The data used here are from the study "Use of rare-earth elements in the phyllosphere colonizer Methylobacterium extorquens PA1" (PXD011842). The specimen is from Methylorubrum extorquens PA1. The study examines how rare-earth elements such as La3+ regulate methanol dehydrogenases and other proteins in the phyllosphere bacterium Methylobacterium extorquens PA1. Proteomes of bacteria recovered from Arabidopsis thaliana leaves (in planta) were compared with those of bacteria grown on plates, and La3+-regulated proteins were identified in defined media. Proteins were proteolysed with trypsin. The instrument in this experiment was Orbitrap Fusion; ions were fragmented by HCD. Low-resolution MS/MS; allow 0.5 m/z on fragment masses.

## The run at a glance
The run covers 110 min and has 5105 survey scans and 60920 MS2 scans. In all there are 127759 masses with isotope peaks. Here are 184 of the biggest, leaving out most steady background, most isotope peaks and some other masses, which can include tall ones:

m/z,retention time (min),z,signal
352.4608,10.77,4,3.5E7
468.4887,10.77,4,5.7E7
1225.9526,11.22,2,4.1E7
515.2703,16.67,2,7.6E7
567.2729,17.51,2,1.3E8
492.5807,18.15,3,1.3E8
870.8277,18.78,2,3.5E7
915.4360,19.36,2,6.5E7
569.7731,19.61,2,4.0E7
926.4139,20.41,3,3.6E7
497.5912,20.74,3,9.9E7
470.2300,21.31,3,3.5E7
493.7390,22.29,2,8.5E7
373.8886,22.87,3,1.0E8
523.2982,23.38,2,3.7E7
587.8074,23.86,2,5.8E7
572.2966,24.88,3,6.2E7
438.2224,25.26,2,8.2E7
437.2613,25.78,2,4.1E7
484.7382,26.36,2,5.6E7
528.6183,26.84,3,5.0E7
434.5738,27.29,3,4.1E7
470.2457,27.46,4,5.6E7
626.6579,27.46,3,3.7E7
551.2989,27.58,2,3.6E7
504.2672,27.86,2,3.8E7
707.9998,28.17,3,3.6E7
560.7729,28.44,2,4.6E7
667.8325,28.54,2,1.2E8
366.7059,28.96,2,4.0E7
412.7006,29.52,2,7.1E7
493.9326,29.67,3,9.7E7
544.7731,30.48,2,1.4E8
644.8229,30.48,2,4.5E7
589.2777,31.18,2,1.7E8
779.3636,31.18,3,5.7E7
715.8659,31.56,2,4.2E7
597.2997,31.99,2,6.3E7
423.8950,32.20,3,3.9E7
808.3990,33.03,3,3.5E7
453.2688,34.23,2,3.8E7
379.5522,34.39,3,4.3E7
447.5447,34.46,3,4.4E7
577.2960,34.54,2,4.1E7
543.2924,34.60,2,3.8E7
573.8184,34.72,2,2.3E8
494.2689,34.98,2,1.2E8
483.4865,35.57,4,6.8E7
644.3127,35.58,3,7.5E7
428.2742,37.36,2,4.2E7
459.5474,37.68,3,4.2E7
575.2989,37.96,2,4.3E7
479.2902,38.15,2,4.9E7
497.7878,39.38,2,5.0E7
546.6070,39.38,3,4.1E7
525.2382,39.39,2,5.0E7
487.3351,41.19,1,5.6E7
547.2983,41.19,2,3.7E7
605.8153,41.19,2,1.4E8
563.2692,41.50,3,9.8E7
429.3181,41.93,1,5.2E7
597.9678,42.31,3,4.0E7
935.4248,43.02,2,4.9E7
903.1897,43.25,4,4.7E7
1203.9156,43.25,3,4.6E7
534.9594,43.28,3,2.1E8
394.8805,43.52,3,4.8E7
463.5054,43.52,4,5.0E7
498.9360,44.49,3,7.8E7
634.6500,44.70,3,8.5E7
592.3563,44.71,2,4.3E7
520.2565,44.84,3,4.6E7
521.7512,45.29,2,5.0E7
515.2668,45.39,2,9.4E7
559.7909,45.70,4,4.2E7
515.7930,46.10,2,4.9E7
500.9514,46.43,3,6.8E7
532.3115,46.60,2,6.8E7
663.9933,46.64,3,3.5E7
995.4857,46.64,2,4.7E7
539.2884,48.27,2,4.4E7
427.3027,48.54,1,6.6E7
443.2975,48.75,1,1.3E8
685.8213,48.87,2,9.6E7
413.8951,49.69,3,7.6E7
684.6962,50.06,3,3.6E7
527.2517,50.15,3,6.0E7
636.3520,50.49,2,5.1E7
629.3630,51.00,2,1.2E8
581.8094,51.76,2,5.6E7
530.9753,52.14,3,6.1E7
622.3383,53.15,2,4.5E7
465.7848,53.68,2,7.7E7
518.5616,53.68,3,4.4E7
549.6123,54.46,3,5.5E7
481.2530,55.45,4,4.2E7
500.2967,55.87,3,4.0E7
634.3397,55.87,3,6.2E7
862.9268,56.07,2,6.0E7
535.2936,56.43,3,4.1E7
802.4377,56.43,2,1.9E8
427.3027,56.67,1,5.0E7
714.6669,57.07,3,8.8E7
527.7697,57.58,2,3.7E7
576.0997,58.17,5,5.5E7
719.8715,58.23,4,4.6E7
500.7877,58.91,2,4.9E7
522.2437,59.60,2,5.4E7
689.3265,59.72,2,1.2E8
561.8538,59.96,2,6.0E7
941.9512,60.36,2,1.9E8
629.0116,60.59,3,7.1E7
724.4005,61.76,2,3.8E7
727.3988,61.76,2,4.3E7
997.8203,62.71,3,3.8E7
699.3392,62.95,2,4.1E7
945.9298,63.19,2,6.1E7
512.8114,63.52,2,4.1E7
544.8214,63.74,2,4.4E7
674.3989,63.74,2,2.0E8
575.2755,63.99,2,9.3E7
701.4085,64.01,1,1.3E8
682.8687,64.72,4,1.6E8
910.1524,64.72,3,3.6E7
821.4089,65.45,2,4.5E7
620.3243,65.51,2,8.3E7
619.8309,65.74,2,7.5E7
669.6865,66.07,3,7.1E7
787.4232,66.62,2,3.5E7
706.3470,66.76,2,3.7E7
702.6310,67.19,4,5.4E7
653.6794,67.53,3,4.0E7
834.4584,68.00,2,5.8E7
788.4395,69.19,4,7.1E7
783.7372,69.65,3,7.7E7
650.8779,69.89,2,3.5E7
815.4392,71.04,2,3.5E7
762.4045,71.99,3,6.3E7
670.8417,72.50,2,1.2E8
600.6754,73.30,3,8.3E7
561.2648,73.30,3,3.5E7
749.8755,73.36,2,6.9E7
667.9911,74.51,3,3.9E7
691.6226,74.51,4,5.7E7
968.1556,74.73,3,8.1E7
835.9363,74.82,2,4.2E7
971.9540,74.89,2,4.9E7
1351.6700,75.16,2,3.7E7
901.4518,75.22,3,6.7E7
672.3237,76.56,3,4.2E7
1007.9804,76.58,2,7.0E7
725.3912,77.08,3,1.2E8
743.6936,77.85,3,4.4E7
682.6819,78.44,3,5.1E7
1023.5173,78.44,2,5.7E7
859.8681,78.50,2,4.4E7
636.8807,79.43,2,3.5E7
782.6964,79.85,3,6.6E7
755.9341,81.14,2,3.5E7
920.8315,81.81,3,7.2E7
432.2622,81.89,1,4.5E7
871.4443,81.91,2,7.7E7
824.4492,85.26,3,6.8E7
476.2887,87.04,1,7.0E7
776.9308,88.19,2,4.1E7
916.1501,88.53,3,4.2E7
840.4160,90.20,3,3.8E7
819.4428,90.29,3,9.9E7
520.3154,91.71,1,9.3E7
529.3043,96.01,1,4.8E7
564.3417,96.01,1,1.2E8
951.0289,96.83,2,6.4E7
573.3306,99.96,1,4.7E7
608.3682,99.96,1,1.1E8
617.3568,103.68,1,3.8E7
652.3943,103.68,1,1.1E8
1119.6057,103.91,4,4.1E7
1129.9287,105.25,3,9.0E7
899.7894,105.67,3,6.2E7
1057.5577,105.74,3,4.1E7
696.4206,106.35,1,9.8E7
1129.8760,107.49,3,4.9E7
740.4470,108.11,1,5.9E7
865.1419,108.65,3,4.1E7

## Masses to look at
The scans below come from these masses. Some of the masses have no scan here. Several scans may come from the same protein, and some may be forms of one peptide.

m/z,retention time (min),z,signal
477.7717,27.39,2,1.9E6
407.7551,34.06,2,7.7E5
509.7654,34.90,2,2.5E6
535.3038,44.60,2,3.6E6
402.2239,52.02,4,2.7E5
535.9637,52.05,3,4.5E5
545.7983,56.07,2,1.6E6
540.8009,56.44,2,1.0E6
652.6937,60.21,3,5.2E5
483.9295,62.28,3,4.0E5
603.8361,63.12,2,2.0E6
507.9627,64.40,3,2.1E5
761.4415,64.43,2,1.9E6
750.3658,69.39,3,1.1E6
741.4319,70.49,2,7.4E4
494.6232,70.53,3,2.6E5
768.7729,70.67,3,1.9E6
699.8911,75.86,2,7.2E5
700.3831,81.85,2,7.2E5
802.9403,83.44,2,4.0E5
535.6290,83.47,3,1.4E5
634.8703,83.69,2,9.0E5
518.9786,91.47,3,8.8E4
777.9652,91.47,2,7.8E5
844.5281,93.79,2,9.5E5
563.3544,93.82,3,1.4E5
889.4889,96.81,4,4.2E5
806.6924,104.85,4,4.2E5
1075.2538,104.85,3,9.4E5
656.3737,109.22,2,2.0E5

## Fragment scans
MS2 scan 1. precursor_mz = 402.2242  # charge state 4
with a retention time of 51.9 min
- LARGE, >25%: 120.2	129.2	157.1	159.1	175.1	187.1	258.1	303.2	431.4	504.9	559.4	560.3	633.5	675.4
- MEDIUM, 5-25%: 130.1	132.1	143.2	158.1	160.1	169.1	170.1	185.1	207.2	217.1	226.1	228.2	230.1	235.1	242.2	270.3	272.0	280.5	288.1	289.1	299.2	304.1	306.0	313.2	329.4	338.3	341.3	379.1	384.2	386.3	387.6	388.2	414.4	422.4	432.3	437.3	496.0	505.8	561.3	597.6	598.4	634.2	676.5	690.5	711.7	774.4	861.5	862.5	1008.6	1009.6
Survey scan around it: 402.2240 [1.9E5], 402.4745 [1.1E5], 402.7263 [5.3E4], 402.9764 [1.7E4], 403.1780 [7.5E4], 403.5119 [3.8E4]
Best match: ALGVAWFSVDKEKR
Confidence: 99%
Peak annotations:
imm F 120.2
y2-18^2+ 143.2
a2 or y1-18 157.1
imm W 159.1
y1 175.1
b2 185.1
b3 242.2
y7^3+ 288.1
y2 303.2
y5^2+ 338.3
b4 341.3
y7^2+ 431.4
y3 432.3
y8^2+ 504.9
y4 560.3
y4 isotope 561.3
y9^2+ 597.6
y10^2+ 633.5
y5 675.4
y5 isotope 676.5
y12^2+ 711.7
y6 774.4
y7 861.5
y7 isotope 862.5
y8 1008.6
y8 isotope 1009.6

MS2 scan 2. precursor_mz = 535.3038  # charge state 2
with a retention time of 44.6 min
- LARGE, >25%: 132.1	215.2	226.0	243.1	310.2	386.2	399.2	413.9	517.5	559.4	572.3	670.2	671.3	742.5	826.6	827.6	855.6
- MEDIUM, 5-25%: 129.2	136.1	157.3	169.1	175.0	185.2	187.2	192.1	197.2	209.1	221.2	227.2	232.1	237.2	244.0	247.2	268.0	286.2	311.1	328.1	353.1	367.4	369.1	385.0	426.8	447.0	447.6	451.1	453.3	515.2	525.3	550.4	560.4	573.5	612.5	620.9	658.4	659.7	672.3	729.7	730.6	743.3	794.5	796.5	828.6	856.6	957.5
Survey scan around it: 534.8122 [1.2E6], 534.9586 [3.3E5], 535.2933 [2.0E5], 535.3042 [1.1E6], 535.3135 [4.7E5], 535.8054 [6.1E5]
Best match: ITLAVGEPGGR
Confidence: 99%
Peak annotations:
y1 175.0
a2 187.2
b2-18 197.2
b2 215.2
y2 232.1
b3-18 310.2
b3 328.1
y4-17 369.1
y4 386.2
b4 399.2
y5 515.2
y6 572.3
y6 isotope 573.5
y7 671.3
y7 isotope 672.3
y8 742.5
y8 isotope 743.3
y9 855.6
y9 isotope 856.6

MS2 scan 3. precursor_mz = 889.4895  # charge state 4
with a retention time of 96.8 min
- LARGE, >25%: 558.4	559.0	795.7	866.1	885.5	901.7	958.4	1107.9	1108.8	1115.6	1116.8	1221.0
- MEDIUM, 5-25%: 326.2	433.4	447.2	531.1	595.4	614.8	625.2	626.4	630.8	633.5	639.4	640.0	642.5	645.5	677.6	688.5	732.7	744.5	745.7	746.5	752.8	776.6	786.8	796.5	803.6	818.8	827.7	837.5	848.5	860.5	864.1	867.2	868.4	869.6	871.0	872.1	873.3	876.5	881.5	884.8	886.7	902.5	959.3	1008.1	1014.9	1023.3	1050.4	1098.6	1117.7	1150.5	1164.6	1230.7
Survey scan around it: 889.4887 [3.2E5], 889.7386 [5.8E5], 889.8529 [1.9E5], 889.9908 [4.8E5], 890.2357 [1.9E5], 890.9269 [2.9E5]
Best match: RNVRPLEPGAGLDLTPDLLADILPGTGAVSVSANR
Confidence: 99%
Peak annotations:
b7^2+ 433.4
y4 447.2
y12^2+ 558.4
b12^2+ 630.8
y6 633.5
b18^3+ 639.4
b13^2+ 688.5
b22^3+ 776.6
b15^2+ 795.7
a7 837.5
b7-17 848.5
y9 860.5
b17^2+ 901.7
b18^2+ 958.4
b19^2+ 1014.9
b20^2+ 1050.4
b21^2+ 1107.9
y12 1115.6
y12 isotope 1116.8
b22^2+ 1164.6
b23^2+ 1221.0

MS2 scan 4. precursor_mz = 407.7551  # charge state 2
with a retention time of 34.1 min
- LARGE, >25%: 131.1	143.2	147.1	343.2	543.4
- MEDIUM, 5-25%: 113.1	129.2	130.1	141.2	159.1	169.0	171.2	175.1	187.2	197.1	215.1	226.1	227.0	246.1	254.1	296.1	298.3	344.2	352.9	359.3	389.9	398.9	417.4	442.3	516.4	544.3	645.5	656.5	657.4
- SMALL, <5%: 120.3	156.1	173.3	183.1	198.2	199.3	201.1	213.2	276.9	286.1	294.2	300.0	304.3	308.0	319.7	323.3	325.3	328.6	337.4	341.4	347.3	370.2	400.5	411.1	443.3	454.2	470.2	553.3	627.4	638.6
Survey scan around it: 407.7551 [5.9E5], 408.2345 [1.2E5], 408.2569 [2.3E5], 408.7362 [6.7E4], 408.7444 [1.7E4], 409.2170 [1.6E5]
Best match: GTLTVPVK
Confidence: 99%
Peak annotations:
y1-18 129.2
a2 131.1
b2-18 141.2
y1 147.1
b2 159.1
y2 246.1
b3-18 254.1
y3 343.2
prec-18^2+ 398.9
y4 442.3
y4 isotope 443.3
y5 543.4
y5 isotope 544.3
y6 656.5
y6 isotope 657.4

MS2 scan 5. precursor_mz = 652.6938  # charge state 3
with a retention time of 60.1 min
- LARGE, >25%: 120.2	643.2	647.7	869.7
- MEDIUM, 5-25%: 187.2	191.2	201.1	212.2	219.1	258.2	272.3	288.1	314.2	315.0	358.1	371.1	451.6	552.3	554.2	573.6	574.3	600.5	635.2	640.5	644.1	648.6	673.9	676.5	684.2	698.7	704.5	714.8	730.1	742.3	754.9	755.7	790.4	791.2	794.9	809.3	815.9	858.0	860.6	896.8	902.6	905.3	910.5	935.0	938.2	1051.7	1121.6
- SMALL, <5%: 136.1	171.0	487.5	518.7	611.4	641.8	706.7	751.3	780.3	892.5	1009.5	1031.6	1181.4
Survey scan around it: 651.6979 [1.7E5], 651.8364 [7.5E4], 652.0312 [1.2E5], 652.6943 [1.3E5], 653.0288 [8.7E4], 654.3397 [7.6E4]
Best match: FAGTATLAIVSDRVHEIR
Confidence: 99%
Peak annotations:
imm F 120.2
a2 191.2
b2-18 201.1
b2 219.1
y2 288.1
y4 554.2
b12^2+ 574.3
b13-18^2+ 643.2
y11^2+ 647.7
y12^2+ 704.5
y13^2+ 754.9
y14^2+ 790.4
y16-18^2+ 860.6
y16^2+ 869.7
y17^2+ 905.3

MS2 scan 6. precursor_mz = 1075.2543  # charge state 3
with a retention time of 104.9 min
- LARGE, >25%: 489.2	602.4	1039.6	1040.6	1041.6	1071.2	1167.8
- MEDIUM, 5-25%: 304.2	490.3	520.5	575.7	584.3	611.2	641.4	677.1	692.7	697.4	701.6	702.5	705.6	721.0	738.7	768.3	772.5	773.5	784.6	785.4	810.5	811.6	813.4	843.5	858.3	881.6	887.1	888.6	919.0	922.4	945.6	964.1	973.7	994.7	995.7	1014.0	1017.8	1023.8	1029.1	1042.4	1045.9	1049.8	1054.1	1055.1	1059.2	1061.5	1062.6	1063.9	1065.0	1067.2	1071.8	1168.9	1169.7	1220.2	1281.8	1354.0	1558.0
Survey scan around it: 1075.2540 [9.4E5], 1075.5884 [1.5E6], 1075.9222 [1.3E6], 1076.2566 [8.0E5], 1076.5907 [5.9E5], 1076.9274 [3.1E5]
Best match: LRDGAALLALSAEAGFSQATLQPVAAVLGQER
Confidence: 99%
Peak annotations:
y2 304.2
y4 489.2
y10^2+ 520.5
y5 602.4
b13^2+ or y12^2+ 641.4
b14^2+ 677.1
b7 697.4
b15^2+ 705.6
y7 772.5
b8 810.5
b8 isotope 811.6
y8 843.5
b9 881.6
b19^2+ 922.4
b10 994.7
b10 isotope 995.7
b21^2+ 1029.1
y10 1039.6
y10 isotope 1040.6
y11 1167.8
y11 isotope 1168.9
b13 1281.8

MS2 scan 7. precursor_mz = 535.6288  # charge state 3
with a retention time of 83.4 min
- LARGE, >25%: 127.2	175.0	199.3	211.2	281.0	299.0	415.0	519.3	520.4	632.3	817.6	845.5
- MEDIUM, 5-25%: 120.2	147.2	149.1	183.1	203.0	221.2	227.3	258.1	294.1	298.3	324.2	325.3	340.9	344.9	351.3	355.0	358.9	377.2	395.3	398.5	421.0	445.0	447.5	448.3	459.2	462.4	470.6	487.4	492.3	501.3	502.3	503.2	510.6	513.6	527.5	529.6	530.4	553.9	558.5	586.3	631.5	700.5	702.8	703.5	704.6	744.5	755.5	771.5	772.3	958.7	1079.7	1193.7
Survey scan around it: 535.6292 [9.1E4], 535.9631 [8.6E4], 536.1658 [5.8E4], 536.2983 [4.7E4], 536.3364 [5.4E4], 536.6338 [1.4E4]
Best match: AMPLLYVNALAATEK
Confidence: 99%
Peak annotations:
y1 147.2
a2 175.0
b2 203.0
y3 377.2
y4 448.3
b9^2+ 487.4
y5-18 501.3
y5 519.3
y5 isotope 520.4
y6 632.3
y7 703.5
y7 isotope 704.6
y8 817.6
y10 1079.7

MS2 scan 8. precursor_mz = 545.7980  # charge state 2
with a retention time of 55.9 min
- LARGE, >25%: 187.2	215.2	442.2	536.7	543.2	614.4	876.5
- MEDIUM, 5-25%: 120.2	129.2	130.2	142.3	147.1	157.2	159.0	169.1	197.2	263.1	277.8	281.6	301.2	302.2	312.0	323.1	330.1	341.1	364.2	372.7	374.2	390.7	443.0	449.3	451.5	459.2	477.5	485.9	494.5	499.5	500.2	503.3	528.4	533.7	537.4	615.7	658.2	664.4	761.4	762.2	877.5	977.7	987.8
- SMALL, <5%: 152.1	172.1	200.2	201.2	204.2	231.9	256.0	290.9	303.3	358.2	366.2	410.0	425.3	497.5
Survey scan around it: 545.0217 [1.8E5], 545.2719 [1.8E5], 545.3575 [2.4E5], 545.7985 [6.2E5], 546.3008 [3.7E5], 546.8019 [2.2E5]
Best match: LTDFATPLGR
Confidence: 99%
Peak annotations:
imm F 120.2
y1-18 157.2
a2 187.2
b2-18 197.2
b2 215.2
b3-18 312.0
b3 330.1
y4-17 425.3
y4 442.2
a4 449.3
b4-18 459.2
prec-18^2+ 536.7
y5 543.2
y6 614.4
y7 761.4
y8 876.5
y8 isotope 877.5
y9 977.7

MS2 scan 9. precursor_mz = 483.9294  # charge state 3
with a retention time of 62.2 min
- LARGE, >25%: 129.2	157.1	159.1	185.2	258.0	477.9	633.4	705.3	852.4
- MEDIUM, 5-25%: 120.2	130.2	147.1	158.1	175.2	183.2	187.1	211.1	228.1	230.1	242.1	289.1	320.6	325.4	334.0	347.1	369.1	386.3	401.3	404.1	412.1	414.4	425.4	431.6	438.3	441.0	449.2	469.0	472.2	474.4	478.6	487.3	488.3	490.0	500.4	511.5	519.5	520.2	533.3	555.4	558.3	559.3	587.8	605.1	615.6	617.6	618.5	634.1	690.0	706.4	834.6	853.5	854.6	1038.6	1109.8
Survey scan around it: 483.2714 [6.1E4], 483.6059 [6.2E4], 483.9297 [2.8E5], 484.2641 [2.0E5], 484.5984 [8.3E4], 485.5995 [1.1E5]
Relative to scan 1, the neutral mass is about 156.10 Da lighter. Recurring here: scan 1's b2 and b3. Moved by the same mass, divided by the ion's charge: that scan's y2 to 147.1 (y1 here), y4 to 404.1 (y3 here), y7 to 705.3 (y6 here), y8 to 852.4 (y7 here), y10^2+ to 555.4 (y9^2+ here).
Best match: ALGVAWFSVDKEK
Confidence: 99%
Peak annotations:
imm F 120.2
y1-18 129.2
y1 147.1
a2 157.1
imm W 159.1
b2 185.2
b3 242.1
y2-18 258.0
y8^3+ 347.1
y3-18 386.3
y3 404.1
b5 412.1
prec-18^3+ 477.9
y8^2+ 520.2
y9^2+ 555.4
b11^2+ 587.8
y10^2+ 605.1
y11^2+ 633.4
y12^2+ 690.0
y6 705.3
y6 isotope 706.4
y7 852.4
y7 isotope 853.5
y8 1038.6
y9 1109.8

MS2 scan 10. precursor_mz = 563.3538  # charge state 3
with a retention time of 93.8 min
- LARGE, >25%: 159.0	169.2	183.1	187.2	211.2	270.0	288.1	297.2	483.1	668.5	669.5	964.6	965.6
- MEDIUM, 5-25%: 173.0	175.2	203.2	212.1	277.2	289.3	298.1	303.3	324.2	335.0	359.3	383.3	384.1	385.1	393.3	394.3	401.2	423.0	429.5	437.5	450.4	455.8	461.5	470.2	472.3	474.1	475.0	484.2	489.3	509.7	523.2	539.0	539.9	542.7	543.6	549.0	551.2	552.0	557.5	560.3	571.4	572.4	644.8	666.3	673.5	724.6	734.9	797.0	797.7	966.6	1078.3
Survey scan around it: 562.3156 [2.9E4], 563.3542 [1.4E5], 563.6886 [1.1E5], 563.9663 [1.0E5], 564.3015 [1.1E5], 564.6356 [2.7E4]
Best match: SVTLPILPAQPVLAIR
Confidence: 99%
Peak annotations:
a2 159.0
y1 175.2
b2 187.2
b3 or y2 288.1
y3 359.3
b4-18 383.3
b4 401.2
y4 472.3
y9^2+ 483.1
prec-18^3+ 557.5
y5 571.4
y12^2+ 644.8
y6 668.5
y6 isotope 669.5
b7 724.6
y9 964.6
y9 isotope 965.6

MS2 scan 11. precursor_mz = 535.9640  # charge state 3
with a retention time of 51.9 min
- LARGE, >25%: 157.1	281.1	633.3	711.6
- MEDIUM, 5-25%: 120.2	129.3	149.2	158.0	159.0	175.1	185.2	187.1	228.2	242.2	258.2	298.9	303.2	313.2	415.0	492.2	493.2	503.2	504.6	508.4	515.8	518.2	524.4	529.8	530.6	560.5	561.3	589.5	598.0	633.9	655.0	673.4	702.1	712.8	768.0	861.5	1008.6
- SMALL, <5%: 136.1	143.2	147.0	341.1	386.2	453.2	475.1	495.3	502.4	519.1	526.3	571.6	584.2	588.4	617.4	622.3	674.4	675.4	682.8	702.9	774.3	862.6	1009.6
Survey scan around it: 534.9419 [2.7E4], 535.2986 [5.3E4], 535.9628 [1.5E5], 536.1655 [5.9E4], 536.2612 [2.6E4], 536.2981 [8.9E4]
The same neutral mass as scan 1, in a different charge state and at about the same time. Shared peaks include that scan's y2, y4, y5, y7, y8, y9^2+, y10^2+ and y12^2+.
Best match: ALGVAWFSVDKEKR
Confidence: 99%
Peak annotations:
imm F 120.2
a2 or y1-18 157.1
imm W 159.0
y1 175.1
b2 185.2
b3 242.2
y4^2+ 281.1
y2 303.2
a4 313.2
y4 560.5
y9^2+ 598.0
y10^2+ 633.3
y5 675.4
y11^2+ 682.8
y12^2+ 711.6
y13^2+ 768.0
y7 861.5
y7 isotope 862.6
y8 1008.6
y8 isotope 1009.6

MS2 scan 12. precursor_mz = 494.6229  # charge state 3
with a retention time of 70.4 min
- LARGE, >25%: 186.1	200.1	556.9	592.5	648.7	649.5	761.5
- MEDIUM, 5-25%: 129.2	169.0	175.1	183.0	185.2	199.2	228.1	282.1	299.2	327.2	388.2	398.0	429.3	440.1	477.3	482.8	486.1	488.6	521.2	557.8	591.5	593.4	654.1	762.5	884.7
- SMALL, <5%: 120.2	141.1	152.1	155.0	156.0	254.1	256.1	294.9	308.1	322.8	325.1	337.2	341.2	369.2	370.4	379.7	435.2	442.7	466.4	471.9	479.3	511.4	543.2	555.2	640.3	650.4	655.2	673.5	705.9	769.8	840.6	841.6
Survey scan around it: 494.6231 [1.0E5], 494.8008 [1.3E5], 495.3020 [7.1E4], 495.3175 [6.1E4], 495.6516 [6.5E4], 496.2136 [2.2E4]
Best match: GQLAAALALLGDRGR
Confidence: 99%
Peak annotations:
b2-17 169.0
y1 175.1
b2 186.1
b3 299.2
y3 388.2
y8^2+ 429.3
y9^2+ 486.1
prec-18^3+ 488.6
y10^2+ 521.2
y11^2+ 556.9
y12^2+ 592.5
y13^2+ 648.7
y6 673.5

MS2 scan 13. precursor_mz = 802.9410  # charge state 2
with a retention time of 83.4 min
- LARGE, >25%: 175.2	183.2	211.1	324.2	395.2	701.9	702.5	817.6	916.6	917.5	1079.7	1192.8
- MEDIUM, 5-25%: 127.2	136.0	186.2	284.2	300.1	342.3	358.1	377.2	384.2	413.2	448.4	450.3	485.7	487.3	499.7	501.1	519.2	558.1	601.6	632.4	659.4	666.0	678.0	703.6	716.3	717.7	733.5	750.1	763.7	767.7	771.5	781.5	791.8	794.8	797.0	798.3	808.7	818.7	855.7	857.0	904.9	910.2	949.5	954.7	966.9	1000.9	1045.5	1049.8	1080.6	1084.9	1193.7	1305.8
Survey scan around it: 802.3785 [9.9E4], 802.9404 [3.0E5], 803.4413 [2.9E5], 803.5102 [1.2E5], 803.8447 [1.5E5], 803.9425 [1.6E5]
Same neutral mass as scan 7, at another charge and at about the same time. Shared peaks include that scan's y3, y4, y6, y8 and y10.
Best match: AMPLLYVNALAATEK
Confidence: 99%
Peak annotations:
imm Y 136.0
a2 175.2
b3 300.1
y3 377.2
b4-18 395.2
b4 413.2
y4 448.4
y6 632.4
y13^2+ 701.9
y14^2+ 767.7
y8 817.6
y8 isotope 818.7
y9 916.6
y9 isotope 917.5
y10 1079.7
y10 isotope 1080.6
y11 1192.8
y11 isotope 1193.7
y12 1305.8

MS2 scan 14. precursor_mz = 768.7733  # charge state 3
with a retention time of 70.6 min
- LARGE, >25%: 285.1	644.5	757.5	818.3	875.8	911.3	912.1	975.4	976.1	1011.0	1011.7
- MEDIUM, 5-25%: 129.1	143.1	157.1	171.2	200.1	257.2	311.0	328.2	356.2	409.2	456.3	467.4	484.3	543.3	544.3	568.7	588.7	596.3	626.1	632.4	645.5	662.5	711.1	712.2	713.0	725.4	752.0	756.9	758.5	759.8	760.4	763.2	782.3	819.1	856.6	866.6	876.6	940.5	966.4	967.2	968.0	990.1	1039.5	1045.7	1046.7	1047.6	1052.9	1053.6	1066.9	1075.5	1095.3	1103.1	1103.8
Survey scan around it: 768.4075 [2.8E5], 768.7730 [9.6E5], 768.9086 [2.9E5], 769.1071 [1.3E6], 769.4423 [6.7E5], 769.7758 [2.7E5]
Best match: VGQAQADVIVRDPVVLTGTLPR
Confidence: 99%
Peak annotations:
a2 129.1
b2 157.1
a3 257.2
b3 285.1
b4 356.2
a5 456.3
b5-17 467.4
b5 484.3
y5 543.3
y6 644.5
y6 isotope 645.5
y12^2+ 662.5
y13^2+ 712.2
y7 757.5
y7 isotope 758.5
prec-18^3+ 763.2
y15^2+ 818.3
y8 856.6
y16-18^2+ 866.6
y16^2+ 875.8
y17^2+ 911.3
y18^2+ 975.4
y19^2+ 1011.0
y10 1052.9
y21^2+ 1103.1

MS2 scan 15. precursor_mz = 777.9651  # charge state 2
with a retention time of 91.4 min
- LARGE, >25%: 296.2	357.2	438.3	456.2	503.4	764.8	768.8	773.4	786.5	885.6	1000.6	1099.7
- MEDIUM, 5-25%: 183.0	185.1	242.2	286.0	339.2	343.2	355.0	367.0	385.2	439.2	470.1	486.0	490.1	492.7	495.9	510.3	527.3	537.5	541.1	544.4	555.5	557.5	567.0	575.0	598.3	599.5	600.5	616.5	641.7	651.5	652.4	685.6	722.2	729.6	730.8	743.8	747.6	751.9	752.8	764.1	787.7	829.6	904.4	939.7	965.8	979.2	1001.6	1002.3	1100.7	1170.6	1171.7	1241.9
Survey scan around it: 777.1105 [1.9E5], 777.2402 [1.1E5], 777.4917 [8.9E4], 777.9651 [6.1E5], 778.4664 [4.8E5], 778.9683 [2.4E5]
Best match: VTLAAVDVGILNLTR
Confidence: 99%
Peak annotations:
b3-18 296.2
b4 385.2
b5-18 438.3
b5-18 isotope 439.2
y4 503.4
b6 555.5
y5 616.5
b7-18 652.4
y6 729.6
prec-18^2+ 768.8
y7 786.5
y7 isotope 787.7
y8 885.6
b10 939.7
y9 1000.6
y9 isotope 1001.6
y10 1099.7
y10 isotope 1100.7
y11 1170.6
y11 isotope 1171.7
y12 1241.9

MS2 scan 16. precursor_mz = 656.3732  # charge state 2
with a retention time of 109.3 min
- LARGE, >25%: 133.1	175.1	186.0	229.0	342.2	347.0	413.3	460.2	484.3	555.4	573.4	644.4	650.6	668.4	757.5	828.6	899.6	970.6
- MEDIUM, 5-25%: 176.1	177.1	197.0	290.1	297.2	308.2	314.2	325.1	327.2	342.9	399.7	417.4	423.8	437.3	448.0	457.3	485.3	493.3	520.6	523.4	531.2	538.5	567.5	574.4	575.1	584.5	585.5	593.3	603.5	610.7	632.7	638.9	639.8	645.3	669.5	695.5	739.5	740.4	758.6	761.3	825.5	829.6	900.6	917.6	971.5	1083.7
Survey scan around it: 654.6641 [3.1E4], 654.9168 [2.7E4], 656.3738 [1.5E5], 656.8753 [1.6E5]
Best match: [+43.0058]-GQLAAALALLGDR
Confidence: 90%
Peak annotations:
y1 175.1
b2 229.0
y2 290.1
a3 314.2
b3-17 325.1
b3 342.2
y3 347.0
b4 413.3
y4 460.2
b5 484.3
b5 isotope 485.3
b6 555.4
y5 573.4
y5 isotope 574.4
y6 644.4
y6 isotope 645.3
b7 668.4
b7 isotope 669.5
b8 739.5
b8 isotope 740.4
y7 757.5
y7 isotope 758.6
y8 828.6
y8 isotope 829.6
y9 899.6
y9 isotope 900.6
y10 970.6
y10 isotope 971.5
y11 1083.7

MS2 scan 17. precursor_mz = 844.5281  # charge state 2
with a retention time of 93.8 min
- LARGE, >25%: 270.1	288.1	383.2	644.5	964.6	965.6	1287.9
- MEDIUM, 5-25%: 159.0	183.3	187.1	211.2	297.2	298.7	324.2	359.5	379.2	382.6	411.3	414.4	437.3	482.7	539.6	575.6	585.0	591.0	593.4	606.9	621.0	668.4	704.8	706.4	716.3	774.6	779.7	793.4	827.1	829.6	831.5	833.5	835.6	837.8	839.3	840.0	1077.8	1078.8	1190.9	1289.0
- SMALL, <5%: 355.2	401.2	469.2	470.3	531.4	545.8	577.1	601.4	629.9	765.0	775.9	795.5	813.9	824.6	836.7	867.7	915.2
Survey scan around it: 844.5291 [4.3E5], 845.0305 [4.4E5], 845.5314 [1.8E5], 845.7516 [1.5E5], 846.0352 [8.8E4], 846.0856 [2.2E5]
The same neutral mass as scan 10, at another charge and at about the same time. Shared peaks include scan 10's b2, b4, y3, y6, y9, y9^2+ and y12^2+.
Best match: SVTLPILPAQPVLAIR
Confidence: 95%
Peak annotations:
a2 159.0
b2 187.1
b3-18 or y2-18 270.1
b3 or y2 288.1
y3 359.5
b4-18 383.2
b4 401.2
y9^2+ 482.7
y10^2+ 539.6
b6-18 593.4
y12^2+ 644.5
y6 668.4
b7-18 706.4
a8 793.4
prec-18^2+ 835.6
y8 867.7
y9 964.6
y9 isotope 965.6
y10 1077.8
y10 isotope 1078.8
y11 1190.9
y12 1287.9
y12 isotope 1289.0

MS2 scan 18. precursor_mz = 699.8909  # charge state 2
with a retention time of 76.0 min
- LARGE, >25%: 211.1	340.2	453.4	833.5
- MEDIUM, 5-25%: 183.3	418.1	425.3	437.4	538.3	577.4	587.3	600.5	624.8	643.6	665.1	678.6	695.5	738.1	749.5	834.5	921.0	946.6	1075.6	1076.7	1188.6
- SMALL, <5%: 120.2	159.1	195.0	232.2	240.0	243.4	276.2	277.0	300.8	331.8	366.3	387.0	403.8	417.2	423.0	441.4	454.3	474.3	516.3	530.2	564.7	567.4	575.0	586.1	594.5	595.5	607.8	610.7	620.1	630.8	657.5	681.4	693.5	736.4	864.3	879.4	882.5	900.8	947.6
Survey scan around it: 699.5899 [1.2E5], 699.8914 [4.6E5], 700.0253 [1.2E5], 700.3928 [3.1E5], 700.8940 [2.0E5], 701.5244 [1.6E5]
Best match: IPLELPAFNGTAR
Confidence: 99%
Peak annotations:
imm F 120.2
a2 183.3
b2 211.1
a4 425.3
b4 453.4
b4 isotope 454.3
a5 or y10^2+ 538.3
y12^2+ 643.6
y7 736.4
y8 833.5
y8 isotope 834.5
y9 946.6
y9 isotope 947.6
y10 1075.6
y10 isotope 1076.7
y11 1188.6

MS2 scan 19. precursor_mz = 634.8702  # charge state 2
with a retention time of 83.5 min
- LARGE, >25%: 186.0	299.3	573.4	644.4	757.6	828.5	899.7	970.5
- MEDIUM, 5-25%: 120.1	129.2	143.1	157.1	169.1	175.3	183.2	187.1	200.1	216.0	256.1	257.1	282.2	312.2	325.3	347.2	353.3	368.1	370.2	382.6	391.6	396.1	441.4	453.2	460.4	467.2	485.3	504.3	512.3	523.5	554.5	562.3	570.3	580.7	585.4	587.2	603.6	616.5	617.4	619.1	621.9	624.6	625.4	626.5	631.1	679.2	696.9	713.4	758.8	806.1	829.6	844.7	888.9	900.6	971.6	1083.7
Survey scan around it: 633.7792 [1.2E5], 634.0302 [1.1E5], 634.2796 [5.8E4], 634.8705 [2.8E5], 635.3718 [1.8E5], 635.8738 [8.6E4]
Compared with scan 16, the neutral mass is about 43.01 Da lighter. Shared peaks include scan 16's y4, y5, y6, y7, y8, y9, y10 and y11. Moved by the same mass: scan 16's b2 to 186.0, b3 to 299.3, b4 to 370.2, b5 to 441.4, b6 to 512.3.
Best match: GQLAAALALLGDR
Confidence: 99%
Peak annotations:
y1-18 157.1
b2-17 169.1
y1 175.3
b2 186.0
b3-17 282.2
b3 299.3
y3 347.2
b4-17 353.3
b4 370.2
b5 441.4
y4 460.4
b6 512.3
y5 573.4
b7 625.4
y6 644.4
y7 757.6
y7 isotope 758.8
y8 828.5
y8 isotope 829.6
y9 899.7
y9 isotope 900.6
y10 970.5
y10 isotope 971.6
y11 1083.7

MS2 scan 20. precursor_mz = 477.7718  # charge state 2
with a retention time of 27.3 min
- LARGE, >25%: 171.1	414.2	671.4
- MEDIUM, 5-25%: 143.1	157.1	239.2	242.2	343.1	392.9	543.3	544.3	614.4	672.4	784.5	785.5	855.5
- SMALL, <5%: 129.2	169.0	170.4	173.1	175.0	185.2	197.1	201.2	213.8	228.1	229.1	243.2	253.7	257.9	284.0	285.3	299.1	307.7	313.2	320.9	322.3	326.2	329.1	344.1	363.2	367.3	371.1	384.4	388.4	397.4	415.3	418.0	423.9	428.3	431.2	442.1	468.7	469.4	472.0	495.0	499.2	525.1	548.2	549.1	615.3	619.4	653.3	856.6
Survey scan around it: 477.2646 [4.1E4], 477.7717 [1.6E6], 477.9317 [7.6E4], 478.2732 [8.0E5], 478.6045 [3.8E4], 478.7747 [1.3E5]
Best match: VAIGAEAPAR
Confidence: 99%
Peak annotations:
a2 143.1
y1-18 157.1
b2 171.1
y1 175.0
y2-18 228.1
a4 313.2
y3-17 326.2
y3 343.1
y4 414.2
y4 isotope 415.3
y9^2+ 428.3
y5 543.3
y5 isotope 544.3
y6 614.4
y6 isotope 615.3
y7-18 653.3
y7 671.4
y7 isotope 672.4
y8 784.5
y8 isotope 785.5
y9 855.5
y9 isotope 856.6

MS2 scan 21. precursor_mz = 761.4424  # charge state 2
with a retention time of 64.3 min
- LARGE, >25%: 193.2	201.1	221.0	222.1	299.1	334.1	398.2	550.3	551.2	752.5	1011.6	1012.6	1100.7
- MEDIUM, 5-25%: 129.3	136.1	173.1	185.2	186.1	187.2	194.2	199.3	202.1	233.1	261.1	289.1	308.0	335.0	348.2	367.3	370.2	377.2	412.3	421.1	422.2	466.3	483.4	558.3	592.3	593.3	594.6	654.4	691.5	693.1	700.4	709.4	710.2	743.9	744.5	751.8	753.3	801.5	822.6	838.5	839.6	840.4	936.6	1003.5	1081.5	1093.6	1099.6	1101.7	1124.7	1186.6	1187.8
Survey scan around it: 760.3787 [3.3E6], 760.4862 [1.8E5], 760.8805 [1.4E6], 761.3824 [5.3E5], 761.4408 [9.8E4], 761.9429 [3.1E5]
Best match: GQLVIPITAAGPGTAR
Confidence: 90%
Peak annotations:
b2 186.1
b3 299.1
a4 370.2
b4 398.2
a5 or y5-18 483.4
y6 558.3
y8 700.4
prec-18^2+ 752.5
y9 801.5
b8 822.6
a10 936.6
b11-18 1003.5
y11 1011.6
y11 isotope 1012.6
b12-18 1100.7
b12-18 isotope 1101.7
y12 1124.7

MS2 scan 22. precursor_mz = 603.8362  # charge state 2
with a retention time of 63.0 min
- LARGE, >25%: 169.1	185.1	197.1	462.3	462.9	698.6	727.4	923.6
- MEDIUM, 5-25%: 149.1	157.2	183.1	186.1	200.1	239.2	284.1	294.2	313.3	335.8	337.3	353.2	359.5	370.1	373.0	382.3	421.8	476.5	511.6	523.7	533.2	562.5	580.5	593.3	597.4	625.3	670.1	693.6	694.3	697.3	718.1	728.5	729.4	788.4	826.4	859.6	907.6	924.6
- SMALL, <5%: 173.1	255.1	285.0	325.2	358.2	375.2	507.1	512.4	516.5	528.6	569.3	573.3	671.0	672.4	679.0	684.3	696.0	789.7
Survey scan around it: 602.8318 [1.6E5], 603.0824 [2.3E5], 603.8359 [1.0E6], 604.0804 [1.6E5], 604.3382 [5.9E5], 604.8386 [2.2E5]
Best match: IAVPVGFGQYR
Confidence: 99%
Peak annotations:
a2 157.2
b2 185.1
b3 284.1
y8^2+ or b5-18 462.3
y9^2+ 511.6
y6 727.4
y6 isotope 728.5
y7 826.4
y8 923.6
y8 isotope 924.6

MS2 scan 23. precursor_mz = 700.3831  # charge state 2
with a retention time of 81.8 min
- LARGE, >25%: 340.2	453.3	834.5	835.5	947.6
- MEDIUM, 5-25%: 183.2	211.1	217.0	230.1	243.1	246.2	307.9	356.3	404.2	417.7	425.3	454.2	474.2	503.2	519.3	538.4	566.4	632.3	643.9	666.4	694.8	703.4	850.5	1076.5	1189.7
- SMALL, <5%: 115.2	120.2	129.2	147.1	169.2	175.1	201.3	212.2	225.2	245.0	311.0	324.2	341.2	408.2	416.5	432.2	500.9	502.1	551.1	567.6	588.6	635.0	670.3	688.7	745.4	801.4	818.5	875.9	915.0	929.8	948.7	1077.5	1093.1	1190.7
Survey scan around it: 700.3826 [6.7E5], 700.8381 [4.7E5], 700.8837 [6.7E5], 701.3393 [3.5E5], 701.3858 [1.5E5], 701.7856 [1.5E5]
Against scan 18, this peptide measures about 0.98 Da heavier. Recurring here: scan 18's b2, b4 and y12^2+.
Best match: IPLELPAFN[+0.9840]GTAR
Confidence: 99%
Peak annotations:
imm F 120.2
y1 175.1
a2 183.2
b2 211.1
y2 246.2
b3 324.2
y4 404.2
y8^2+ 417.7
a4 425.3
b4 453.3
b4 isotope 454.2
y9^2+ 474.2
y5 519.3
a5 538.4
b5 566.4
b5 isotope 567.6
y12^2+ 643.9
y6 666.4
y8 834.5
y8 isotope 835.5
y9 947.6
y9 isotope 948.7
y10 1076.5
y10 isotope 1077.5
y11 1189.7
y11 isotope 1190.7

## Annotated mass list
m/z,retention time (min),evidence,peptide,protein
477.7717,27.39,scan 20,VAIGAEAPAR,Alpha-2-macroglobulin family protein (A0AAX3WL24)
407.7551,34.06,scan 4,GTLTVPVK,Alpha-2-macroglobulin family protein (A0AAX3WL24)
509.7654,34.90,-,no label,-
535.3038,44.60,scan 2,ITLAVGEPGGR,Alpha-2-macroglobulin family protein (A0AAX3WL24)
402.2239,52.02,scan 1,ALGVAWFSVDKEKR,Alpha-2-macroglobulin family protein (A0AAX3WL24)
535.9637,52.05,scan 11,ALGVAWFSVDKEKR,Alpha-2-macroglobulin family protein (A0AAX3WL24)
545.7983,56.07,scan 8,LTDFATPLGR,Alpha-2-macroglobulin family protein (A0AAX3WL24)
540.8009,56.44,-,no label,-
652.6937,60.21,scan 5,FAGTATLAIVSDRVHEIR,Alpha-2-macroglobulin family protein (A0AAX3WL24)
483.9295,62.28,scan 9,ALGVAWFSVDKEK,Alpha-2-macroglobulin family protein (A0AAX3WL24)
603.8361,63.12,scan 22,IAVPVGFGQYR,Alpha-2-macroglobulin family protein (A0AAX3WL24)
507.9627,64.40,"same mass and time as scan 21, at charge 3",GQLVIPITAAGPGTAR,Alpha-2-macroglobulin family protein (A0AAX3WL24)
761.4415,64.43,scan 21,GQLVIPITAAGPGTAR,Alpha-2-macroglobulin family protein (A0AAX3WL24)
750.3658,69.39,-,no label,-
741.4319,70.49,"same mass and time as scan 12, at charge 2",GQLAAALALLGDRGR,Alpha-2-macroglobulin family protein (A0AAX3WL24)
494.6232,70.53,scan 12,GQLAAALALLGDRGR,Alpha-2-macroglobulin family protein (A0AAX3WL24)
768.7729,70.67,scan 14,VGQAQADVIVRDPVVLTGTLPR,Alpha-2-macroglobulin family protein (A0AAX3WL24)
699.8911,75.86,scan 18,IPLELPAFNGTAR,Alpha-2-macroglobulin family protein (A0AAX3WL24)
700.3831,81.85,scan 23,IPLELPAFN[+0.9840]GTAR,Alpha-2-macroglobulin family protein (A0AAX3WL24)
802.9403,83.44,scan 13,AMPLLYVNALAATEK,Alpha-2-macroglobulin family protein (A0AAX3WL24)
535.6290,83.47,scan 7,AMPLLYVNALAATEK,Alpha-2-macroglobulin family protein (A0AAX3WL24)
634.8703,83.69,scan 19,GQLAAALALLGDR,Alpha-2-macroglobulin family protein (A0AAX3WL24)
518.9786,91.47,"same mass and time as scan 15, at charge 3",VTLAAVDVGILNLTR,Alpha-2-macroglobulin family protein (A0AAX3WL24)
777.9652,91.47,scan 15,VTLAAVDVGILNLTR,Alpha-2-macroglobulin family protein (A0AAX3WL24)
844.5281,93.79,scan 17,SVTLPILPAQPVLAIR,Alpha-2-macroglobulin family protein (A0AAX3WL24)
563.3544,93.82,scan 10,SVTLPILPAQPVLAIR,Alpha-2-macroglobulin family protein (A0AAX3WL24)
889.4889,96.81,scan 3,RNVRPLEPGAGLDLTPDLLADILPGTGAVSVSANR,Alpha-2-macroglobulin family protein (A0AAX3WL24)
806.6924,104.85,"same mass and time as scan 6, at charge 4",LRDGAALLALSAEAGFSQATLQPVAAVLGQER,Alpha-2-macroglobulin family protein (A0AAX3WL24)
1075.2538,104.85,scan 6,LRDGAALLALSAEAGFSQATLQPVAAVLGQER,Alpha-2-macroglobulin family protein (A0AAX3WL24)
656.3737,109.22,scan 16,[+43.0058]-GQLAAALALLGDR,Alpha-2-macroglobulin family protein (A0AAX3WL24)

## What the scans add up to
- Scans 1, 2, 3, 4, 5, 6, 7, 8, 9, 10, 11, 12, 13, 14, 15, 16, 17, 18, 19, 20, 21, 22 and 23: 18 peptides of Alpha-2-macroglobulin family protein (KEC54_08140, A0AAX3WL24, Methylorubrum extorquens). These scans cover residues 746-756, 761-776, 844-864, 920-937, 981-994, 1010-1017, 1029-1043, 1119-1131, 1142-1163, 1216-1231, 1263-1297, 1325-1339, 1453-1477 and 1506-1537 of its 1768 residues.